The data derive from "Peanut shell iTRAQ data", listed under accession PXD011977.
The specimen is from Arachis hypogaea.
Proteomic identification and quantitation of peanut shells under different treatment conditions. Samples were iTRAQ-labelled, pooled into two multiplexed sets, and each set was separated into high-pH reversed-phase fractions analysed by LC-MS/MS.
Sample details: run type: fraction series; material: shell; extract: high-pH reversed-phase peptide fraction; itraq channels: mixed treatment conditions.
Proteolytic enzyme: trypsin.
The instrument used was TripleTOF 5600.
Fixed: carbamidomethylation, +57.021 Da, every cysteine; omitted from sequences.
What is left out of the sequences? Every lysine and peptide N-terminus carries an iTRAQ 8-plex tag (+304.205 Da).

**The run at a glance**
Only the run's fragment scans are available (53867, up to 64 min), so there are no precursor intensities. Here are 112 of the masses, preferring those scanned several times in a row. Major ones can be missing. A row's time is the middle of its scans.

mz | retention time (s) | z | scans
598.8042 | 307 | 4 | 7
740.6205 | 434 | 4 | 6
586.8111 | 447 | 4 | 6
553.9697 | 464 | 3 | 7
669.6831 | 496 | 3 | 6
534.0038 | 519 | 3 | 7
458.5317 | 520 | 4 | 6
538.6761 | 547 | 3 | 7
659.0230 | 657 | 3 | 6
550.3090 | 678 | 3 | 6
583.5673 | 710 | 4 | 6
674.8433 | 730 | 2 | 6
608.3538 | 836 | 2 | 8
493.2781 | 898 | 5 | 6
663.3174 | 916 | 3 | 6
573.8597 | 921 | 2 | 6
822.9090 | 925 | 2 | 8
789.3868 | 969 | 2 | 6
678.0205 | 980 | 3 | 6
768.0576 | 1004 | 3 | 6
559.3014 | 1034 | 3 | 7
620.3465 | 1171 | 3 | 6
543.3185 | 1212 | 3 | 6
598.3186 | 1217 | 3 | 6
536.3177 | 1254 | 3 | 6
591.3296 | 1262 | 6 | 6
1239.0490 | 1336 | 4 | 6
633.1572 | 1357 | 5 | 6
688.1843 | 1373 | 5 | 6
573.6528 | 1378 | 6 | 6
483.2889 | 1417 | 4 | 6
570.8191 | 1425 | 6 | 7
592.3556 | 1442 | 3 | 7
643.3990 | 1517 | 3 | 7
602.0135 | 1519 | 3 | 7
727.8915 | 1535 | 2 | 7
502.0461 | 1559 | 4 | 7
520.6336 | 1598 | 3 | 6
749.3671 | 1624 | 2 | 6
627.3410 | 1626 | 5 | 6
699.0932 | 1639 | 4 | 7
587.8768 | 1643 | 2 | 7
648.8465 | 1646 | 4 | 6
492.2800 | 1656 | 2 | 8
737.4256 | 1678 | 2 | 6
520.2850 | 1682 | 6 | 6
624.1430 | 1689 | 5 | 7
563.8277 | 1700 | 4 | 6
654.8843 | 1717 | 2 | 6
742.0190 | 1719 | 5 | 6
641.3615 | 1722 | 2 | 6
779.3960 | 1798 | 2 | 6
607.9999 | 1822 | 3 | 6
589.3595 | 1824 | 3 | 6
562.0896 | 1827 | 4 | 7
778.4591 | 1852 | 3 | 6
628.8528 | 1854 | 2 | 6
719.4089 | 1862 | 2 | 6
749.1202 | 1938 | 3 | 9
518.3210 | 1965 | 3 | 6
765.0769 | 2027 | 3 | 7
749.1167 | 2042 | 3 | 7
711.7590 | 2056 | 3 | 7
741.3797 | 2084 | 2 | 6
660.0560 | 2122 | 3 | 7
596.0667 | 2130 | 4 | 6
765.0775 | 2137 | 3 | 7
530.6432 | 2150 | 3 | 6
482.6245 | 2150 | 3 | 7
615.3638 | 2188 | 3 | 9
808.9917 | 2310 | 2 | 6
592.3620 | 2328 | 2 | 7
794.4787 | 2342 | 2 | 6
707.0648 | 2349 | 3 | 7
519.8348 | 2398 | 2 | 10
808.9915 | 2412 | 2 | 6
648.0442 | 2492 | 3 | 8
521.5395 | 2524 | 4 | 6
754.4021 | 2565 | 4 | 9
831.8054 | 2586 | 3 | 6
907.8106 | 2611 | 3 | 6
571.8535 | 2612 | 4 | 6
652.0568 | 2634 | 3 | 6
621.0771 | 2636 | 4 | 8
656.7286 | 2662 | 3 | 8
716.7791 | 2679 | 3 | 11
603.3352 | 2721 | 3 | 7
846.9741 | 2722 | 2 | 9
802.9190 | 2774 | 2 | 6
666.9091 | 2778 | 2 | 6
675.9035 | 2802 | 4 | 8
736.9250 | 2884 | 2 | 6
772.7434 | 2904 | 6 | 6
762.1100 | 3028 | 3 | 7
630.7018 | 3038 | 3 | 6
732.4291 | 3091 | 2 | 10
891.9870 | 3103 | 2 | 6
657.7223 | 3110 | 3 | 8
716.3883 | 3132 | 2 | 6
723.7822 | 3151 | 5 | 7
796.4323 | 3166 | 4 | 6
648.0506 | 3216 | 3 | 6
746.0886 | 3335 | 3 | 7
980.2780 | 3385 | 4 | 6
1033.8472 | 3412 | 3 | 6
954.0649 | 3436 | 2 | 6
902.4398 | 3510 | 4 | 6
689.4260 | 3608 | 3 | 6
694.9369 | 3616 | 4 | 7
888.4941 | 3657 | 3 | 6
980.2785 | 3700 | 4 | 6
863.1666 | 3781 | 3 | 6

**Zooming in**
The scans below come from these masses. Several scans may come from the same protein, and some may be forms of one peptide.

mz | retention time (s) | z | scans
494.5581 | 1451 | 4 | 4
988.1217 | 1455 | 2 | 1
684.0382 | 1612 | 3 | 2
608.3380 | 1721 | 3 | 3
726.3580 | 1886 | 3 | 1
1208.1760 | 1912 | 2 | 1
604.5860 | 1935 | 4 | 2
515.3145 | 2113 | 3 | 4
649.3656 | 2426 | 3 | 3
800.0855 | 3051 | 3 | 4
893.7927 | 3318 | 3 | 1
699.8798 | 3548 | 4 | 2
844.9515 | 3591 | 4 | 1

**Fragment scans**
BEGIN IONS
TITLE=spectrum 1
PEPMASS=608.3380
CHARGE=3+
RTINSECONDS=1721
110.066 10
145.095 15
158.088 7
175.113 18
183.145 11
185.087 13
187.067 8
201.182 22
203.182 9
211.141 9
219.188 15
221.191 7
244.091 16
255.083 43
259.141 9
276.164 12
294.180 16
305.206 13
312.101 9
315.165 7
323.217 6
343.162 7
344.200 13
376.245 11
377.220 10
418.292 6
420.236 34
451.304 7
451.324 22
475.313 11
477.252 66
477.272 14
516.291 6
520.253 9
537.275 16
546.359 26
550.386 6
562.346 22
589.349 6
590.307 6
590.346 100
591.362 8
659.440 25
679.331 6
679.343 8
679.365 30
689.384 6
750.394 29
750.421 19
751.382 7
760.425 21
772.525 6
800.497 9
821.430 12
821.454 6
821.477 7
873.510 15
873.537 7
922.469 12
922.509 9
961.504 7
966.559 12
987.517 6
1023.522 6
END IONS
Rank 1: N(deam)GIPLTTAAAANFTR
Confidence in the match: very strong
Source protein: Proteasome subunit beta (Ahy_B03g065046, A0A445A0P3)
Ions assigned:
ion	m/z
y2-NH3	259.141
y2	276.164
int(TAAA)	315.165
b1	420.236
b2	477.252
y4-NH3	520.253
y4	537.275
a3	562.346
y5-H2O	590.307
b3	590.346
y6	679.343
y7	750.394
b5	800.497
y8	821.430
y9	922.469
y10	1023.522

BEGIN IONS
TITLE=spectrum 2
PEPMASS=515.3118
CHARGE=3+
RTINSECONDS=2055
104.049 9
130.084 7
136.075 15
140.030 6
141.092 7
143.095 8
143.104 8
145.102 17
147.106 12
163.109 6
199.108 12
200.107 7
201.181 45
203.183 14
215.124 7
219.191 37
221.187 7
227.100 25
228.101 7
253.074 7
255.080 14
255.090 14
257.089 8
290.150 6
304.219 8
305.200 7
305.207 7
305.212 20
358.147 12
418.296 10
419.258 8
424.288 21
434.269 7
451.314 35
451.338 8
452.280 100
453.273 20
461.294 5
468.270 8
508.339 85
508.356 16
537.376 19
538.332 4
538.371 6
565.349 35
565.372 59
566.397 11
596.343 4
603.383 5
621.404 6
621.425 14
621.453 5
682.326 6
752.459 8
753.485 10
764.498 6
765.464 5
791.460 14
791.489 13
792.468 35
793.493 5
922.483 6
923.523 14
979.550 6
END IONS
Rank 1: FIPEMIGK picked at isotope +1
Confidence in the match: very strong
Source protein: Small ribosomal subunit protein eS1 (Ahy_A05g024953, A0A444Z7M9)
Ions assigned:
ion	m/z
whole tag	305.212
a1	424.288
y1	451.314
b1	452.280
y2	508.339
a2	537.376
b2	565.372
y3	621.425
y4	752.459
b4	791.460
b4 isotope	792.468
b5	922.483

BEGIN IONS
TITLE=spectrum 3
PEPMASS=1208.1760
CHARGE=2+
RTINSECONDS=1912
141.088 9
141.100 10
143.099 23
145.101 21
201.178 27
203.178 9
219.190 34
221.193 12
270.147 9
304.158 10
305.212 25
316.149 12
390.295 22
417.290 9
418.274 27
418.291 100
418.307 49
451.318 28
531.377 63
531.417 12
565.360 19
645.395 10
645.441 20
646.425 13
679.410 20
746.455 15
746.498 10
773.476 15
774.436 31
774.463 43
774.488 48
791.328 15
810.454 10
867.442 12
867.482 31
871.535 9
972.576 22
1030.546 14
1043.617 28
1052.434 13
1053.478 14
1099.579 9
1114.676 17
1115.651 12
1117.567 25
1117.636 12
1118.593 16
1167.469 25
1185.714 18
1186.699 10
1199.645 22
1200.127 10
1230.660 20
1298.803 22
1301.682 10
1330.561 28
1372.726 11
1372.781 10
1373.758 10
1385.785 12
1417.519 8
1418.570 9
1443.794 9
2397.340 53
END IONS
Rank 1: IINEPTAAALSYGMNNK
Confidence in the match: very strong
Source protein: Heat shock 70 kDa protein, mitochondrial (Ahy_B10g100794, A0A444WXS0)
Ions assigned:
ion	m/z
int(PTA)	270.147
whole tag	305.212
a1	390.295
b1	418.291
y1	451.318
b2	531.377
y2	565.360
y3	679.410
b4	774.463
y4	810.454
y5	867.482
b5	871.535
b6	972.576
y6	1030.546
b7	1043.617
y7	1117.567
p-NH3++	1199.645
y8	1230.660
y9	1301.682
y10	1372.726
b11	1385.785

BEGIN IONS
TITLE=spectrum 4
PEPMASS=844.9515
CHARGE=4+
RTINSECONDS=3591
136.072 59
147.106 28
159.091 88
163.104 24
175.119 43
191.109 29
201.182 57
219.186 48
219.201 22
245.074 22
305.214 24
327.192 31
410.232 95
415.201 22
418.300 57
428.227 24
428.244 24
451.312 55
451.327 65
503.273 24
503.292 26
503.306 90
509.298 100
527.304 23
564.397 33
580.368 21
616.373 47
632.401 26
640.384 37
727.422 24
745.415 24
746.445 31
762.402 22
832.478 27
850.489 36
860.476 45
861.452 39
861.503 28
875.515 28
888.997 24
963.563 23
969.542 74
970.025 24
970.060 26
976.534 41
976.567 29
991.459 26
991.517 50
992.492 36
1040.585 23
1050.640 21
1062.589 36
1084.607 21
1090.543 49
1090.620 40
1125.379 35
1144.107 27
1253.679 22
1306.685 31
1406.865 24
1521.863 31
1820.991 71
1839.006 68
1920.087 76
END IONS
Rank 1: LANEEKLDETSVWYVMDELGSALR
Confidence in the match: very strong
Source protein: Tubulin--tyrosine ligase-like protein 12 SET-like domain-containing protein (Ahy_A03g013834, A0A445DWA4)
Ions assigned:
ion	m/z
imm(W)	159.091
y1	175.119
whole tag	305.214
b1	418.300
y5	503.292
y6	616.373
y7-H2O	727.422
y7	745.415
b5	861.452
b12++	969.542
b13++	1062.589
y10	1090.543
b14++	1144.107
b7	1406.865
b8	1521.863
b11-H2O	1820.991
b11	1839.006
b12-H2O	1920.087

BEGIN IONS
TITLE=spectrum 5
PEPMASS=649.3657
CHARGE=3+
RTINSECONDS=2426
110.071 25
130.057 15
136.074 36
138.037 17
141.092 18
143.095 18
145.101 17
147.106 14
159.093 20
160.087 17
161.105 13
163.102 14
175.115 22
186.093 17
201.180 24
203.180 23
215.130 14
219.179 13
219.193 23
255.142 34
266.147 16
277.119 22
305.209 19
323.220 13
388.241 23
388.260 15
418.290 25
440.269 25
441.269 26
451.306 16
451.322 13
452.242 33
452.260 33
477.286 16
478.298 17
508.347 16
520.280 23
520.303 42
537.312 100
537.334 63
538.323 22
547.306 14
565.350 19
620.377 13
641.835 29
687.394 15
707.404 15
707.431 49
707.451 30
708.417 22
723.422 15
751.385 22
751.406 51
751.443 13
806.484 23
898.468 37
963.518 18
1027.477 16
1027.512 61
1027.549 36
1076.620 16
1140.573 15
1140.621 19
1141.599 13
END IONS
Rank 1: M(ox)LGEFELVGIPPAPR
Confidence in the match: very strong
Source protein: Heat shock 70 kDa protein, mitochondrial (Ahy_B10g100794, A0A444WXS0)
Ions assigned:
ion	m/z
y2-NH3	255.142
y4	440.269
b1	452.242
y5-NH3	520.280
y5	537.312
a2	537.334
y7	707.431
b4	751.406
y8	806.484
b5	898.468
b6-CH4SO	963.518
b6	1027.512
b7	1140.573

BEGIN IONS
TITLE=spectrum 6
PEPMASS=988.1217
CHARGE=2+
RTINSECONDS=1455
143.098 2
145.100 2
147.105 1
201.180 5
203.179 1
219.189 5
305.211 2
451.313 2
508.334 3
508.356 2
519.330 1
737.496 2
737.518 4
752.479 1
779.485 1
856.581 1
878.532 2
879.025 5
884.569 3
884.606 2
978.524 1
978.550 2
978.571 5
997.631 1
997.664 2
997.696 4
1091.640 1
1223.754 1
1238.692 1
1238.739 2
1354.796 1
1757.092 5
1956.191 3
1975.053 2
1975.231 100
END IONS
Rank 1: KFIPEMIGK
Confidence in the match: strong
Source protein: Small ribosomal subunit protein eS1 (Ahy_A05g024953, A0A444Z7M9)
Ions assigned:
ion	m/z
whole tag	305.211
y1	451.313
y2	508.334
b1	737.518
y4	752.479
a2	856.581
b2	884.569
y6	978.550
b3	997.664
y7	1091.640
b5	1223.754
y8	1238.692
b6	1354.796

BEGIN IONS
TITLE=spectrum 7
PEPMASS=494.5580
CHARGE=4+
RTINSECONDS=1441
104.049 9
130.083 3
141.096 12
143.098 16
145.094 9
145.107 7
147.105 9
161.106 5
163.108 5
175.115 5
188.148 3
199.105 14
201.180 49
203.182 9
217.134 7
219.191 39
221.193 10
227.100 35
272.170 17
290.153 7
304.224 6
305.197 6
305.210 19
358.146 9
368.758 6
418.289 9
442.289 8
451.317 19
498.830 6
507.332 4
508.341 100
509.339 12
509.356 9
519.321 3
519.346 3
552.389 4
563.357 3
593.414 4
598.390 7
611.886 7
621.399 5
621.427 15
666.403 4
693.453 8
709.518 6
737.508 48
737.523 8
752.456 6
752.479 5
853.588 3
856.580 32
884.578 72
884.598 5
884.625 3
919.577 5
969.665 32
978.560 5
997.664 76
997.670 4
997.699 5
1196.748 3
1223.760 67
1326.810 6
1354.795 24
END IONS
Same neutral mass as scan 6, in a different charge state and at about the same time. Shared peaks include that scan's b1, b2, b3, b5, b6, y1, y2 and y6.
Rank 1: KFIPEMIGK
Confidence in the match: very strong
Source protein: Small ribosomal subunit protein eS1 (Ahy_A05g024953, A0A444Z7M9)
Ions assigned:
ion	m/z
int(PE)	227.100
whole tag	305.210
y1	451.317
y2	508.341
y2 isotope	509.339
y3	621.427
a1	709.518
b1	737.508
y4	752.456
a2	856.580
b2	884.578
a3	969.665
y6	978.560
b3	997.664
b5	1223.760
a6	1326.810
b6	1354.795

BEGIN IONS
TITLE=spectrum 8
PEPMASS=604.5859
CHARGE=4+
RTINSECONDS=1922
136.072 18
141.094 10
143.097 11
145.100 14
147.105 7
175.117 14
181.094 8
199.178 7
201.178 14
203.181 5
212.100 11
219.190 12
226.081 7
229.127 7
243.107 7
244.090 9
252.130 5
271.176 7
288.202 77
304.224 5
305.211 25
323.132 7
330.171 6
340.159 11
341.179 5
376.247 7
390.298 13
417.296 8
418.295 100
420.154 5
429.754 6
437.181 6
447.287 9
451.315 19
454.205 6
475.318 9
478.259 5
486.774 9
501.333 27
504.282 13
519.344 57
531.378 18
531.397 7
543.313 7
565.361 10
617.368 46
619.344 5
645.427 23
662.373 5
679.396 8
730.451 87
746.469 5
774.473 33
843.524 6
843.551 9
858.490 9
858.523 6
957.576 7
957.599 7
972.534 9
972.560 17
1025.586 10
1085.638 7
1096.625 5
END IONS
Same neutral mass as scan 3, in a different charge state and at about the same time. Shared peaks include scan 3's b1, b2, b4, b6, y1, y2 and y3.
Rank 1: IINEPTAAALSYGMNNK
Confidence in the match: very strong
Source protein: Heat shock 70 kDa protein, mitochondrial (Ahy_B10g100794, A0A444WXS0)
Ions assigned:
ion	m/z
imm(Y)	136.072
whole tag	305.211
int(PTAA)	341.179
a1	390.298
b1	418.295
y1	451.315
b2	531.378
y2	565.361
b3	645.427
y3-NH3	662.373
y3	679.396
a4	746.469
b4	774.473
b6	972.560
b7-H2O	1025.586
b8-H2O	1096.625

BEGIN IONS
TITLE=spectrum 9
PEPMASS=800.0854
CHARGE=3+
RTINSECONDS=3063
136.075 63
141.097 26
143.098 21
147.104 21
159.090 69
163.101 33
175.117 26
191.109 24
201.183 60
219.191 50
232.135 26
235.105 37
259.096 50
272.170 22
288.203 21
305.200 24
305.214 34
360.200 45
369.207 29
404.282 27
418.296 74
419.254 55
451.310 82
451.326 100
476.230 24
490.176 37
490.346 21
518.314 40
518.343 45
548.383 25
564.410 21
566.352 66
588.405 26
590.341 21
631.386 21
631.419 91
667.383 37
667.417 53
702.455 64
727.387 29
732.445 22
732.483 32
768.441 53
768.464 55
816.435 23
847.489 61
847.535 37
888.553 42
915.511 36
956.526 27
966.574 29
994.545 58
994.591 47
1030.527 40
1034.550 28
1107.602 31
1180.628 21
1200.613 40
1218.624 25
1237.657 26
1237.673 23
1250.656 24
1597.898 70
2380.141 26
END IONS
Rank 1: NVLTN(deam)FWGMDFTTDK
Confidence in the match: very strong
Source protein: Small ribosomal subunit protein eS1 (Ahy_A05g024953, A0A444Z7M9)
Ions assigned:
ion	m/z
imm(W)	159.090
whole tag	305.214
b1	419.254
y1	451.326
int(WGMD)	490.176
b2	518.314
y2	566.352
b3	631.419
y3	667.383
b4	732.445
y4	768.441
b5	847.489
y5	915.511
b6	994.545
y6	1030.527
b7	1180.628
b8	1237.657

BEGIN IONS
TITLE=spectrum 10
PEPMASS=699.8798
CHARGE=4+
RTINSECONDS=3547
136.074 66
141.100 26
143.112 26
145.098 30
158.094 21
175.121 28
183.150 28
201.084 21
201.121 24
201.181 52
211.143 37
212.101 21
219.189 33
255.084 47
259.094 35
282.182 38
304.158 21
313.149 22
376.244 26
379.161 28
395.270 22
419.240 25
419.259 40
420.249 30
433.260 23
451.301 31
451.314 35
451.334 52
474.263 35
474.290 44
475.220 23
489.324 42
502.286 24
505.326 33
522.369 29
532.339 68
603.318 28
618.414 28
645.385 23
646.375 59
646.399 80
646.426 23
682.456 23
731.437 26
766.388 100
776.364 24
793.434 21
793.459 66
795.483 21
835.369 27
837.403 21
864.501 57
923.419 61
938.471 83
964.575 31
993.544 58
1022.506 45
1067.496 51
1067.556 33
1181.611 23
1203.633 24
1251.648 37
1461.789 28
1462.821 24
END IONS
Rank 1: NLNFAEAASLPLAIETAYEGLER
Confidence in the match: very strong
Source protein: Enoyl reductase (ER) domain-containing protein (Ahy_B03g062760, A0A444ZV87)
Ions assigned:
ion	m/z
imm(Y)	136.074
y1-NH3	158.094
y1	175.121
int(PLA)	282.182
y2	304.158
int(LPLA)	395.270
b1	419.259
y4	474.263
b2	532.339
y5	603.318
b3	646.375
y6	766.388
b4	793.459
y7	837.403
b5	864.501
y8	938.471
b6	993.544
y9	1067.496
y20-NH3++	1067.556
y11	1251.648
y13	1461.789

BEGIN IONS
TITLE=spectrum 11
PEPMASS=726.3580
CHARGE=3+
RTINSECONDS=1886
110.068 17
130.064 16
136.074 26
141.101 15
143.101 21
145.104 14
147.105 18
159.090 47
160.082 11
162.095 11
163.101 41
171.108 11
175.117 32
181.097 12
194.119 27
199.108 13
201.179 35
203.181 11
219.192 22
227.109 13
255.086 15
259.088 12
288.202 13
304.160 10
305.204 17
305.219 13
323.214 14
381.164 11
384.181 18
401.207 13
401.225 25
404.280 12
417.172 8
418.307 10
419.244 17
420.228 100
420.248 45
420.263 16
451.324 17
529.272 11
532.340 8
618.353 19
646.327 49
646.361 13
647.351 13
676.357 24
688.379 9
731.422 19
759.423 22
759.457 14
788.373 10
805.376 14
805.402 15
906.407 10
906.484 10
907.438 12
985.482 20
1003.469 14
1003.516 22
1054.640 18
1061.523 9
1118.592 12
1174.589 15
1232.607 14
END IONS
Rank 1: DPEIWDNPTEFQPER
Confidence in the match: strong
Source protein: Flavonoid 3'-monooxygenase (Ahy_B09g095915, A0A444XH27)
Ions assigned:
ion	m/z
imm(W)	159.090
y1	175.117
y2	304.160
y3-NH3	384.181
y3	401.207
b1	420.228
y4	529.272
b3	646.327
a4	731.422
b4	759.423
y6-NH3	788.373
y6	805.376
y7	906.407
y8-H2O	985.482
y8	1003.469
b7	1174.589

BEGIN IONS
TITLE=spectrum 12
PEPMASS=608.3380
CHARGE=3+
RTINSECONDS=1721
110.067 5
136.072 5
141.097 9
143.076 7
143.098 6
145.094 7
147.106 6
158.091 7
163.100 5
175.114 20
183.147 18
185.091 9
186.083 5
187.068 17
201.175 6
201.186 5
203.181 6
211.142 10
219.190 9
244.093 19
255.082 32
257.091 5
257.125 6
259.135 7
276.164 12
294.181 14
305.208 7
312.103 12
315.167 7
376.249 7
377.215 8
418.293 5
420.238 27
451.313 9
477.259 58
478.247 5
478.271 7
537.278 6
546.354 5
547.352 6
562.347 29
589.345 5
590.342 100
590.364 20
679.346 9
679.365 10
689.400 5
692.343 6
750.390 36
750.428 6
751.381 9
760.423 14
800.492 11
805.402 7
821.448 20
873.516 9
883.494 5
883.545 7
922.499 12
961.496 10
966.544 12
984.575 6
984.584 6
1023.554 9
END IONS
Same precursor as scan 1 and at about the same time. The peaks in common include scan 1's b1, b2, b3, b5, y2, y4, y6 and y7.
Rank 1: N(deam)GIPLTTAAAANFTR
Confidence in the match: very strong
Source protein: Proteasome subunit beta (Ahy_B03g065046, A0A445A0P3)
Ions assigned:
ion	m/z
y1-NH3	158.091
int(AAN)	257.125
y2-NH3	259.135
y2	276.164
int(TAAA)	315.167
b1	420.238
b2	477.259
y4	537.278
a3	562.347
b3	590.342
y6	679.346
y7	750.390
b5	800.492
b7-H2O	984.575

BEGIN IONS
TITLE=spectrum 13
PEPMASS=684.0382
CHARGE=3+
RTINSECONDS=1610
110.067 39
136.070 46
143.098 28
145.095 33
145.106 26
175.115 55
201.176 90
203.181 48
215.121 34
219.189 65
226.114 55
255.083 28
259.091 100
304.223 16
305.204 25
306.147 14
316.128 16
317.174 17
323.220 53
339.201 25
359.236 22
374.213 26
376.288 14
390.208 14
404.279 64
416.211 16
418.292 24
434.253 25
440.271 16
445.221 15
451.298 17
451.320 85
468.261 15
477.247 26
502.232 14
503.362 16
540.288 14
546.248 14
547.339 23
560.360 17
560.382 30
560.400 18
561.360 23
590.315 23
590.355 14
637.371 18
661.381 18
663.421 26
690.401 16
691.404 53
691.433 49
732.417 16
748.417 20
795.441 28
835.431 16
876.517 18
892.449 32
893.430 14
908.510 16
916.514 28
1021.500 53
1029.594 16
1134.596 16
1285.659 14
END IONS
Rank 1: VVGMPQLEGSSALSNTR
Confidence in the match: very strong
Source protein: Uncharacterized protein (Ahy_B03g062459, A0A444ZUC3)
Ions assigned:
ion	m/z
int(PQL)	339.201
a1	376.288
y3	390.208
b1	404.279
int(LSNT)	416.211
y4	477.247
b3	560.360
y5	590.315
b4	691.404
y8	835.431
y9	892.449
b6	916.514
y10	1021.500
b7	1029.594
y11	1134.596
b10-NH3	1285.659

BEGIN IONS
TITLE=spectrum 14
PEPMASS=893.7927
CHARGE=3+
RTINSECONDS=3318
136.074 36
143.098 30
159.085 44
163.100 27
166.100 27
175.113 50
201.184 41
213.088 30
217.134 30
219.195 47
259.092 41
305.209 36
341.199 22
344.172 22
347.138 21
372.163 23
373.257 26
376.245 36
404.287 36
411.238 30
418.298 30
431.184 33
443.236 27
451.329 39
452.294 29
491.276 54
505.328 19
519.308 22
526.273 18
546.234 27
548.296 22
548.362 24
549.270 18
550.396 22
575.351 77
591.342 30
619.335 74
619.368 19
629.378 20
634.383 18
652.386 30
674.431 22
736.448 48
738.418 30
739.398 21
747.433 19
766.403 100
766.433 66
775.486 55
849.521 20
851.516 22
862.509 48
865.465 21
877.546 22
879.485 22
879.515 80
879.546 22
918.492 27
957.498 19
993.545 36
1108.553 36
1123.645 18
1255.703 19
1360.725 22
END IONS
Rank 1: ADGAFIPFADDFDMSTVTTVVR
Confidence in the match: very strong
Source protein: Uncharacterized protein (Ahy_B01g051674, A0A445AMH9)
Ions assigned:
ion	m/z
y3	373.257
b1	376.245
b2	491.276
b3	548.296
y5	575.351
a4	591.342
b4	619.335
y6	674.431
b5	766.403
y8	862.509
b6	879.485
y9	993.545
y10	1108.553

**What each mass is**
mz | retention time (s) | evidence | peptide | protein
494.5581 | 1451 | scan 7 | KFIPEMIGK | Small ribosomal subunit protein eS1 (A0A444Z7M9)
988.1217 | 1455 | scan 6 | KFIPEMIGK | Small ribosomal subunit protein eS1 (A0A444Z7M9)
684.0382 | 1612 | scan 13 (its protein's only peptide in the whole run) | VVGMPQLEGSSALSNTR | Uncharacterized protein (A0A444ZUC3) (rests on one peptide)
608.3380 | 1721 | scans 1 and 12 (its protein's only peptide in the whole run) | N(deam)GIPLTTAAAANFTR | Proteasome subunit beta (A0A445A0P3) (rests on one peptide)
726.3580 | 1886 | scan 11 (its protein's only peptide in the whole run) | DPEIWDNPTEFQPER | Flavonoid 3'-monooxygenase (A0A444XH27) (rests on one peptide)
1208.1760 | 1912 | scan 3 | IINEPTAAALSYGMNNK | Heat shock 70 kDa protein, mitochondrial (A0A444WXS0)
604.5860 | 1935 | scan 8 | IINEPTAAALSYGMNNK | Heat shock 70 kDa protein, mitochondrial (A0A444WXS0)
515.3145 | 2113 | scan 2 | FIPEMIGK picked at isotope +1 | Small ribosomal subunit protein eS1 (A0A444Z7M9)
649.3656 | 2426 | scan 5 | M(ox)LGEFELVGIPPAPR | Heat shock 70 kDa protein, mitochondrial (A0A444WXS0)
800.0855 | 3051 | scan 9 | NVLTN(deam)FWGMDFTTDK | Small ribosomal subunit protein eS1 (A0A444Z7M9)
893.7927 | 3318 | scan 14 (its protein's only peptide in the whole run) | ADGAFIPFADDFDMSTVTTVVR | Uncharacterized protein (A0A445AMH9) (rests on one peptide)
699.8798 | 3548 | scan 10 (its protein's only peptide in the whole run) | NLNFAEAASLPLAIETAYEGLER | Enoyl reductase (ER) domain-containing protein (A0A444ZV87) (rests on one peptide)
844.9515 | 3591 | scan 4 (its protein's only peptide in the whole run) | LANEEKLDETSVWYVMDELGSALR | Tubulin--tyrosine ligase-like protein 12 SET-like domain-containing protein (A0A445DWA4) (rests on one peptide)

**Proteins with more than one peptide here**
- Scans 2, 6, 7 and 9: 3 peptides of Small ribosomal subunit protein eS1 (Ahy_A05g024953, A0A444Z7M9). These scans cover residues 95-109 and 187-195 of its 261 residues.
- Scans 3, 5 and 8: 2 peptides of Heat shock 70 kDa protein, mitochondrial (Ahy_B10g100794, A0A444WXS0). These scans cover residues 219-235 and 498-512 of its 676 residues.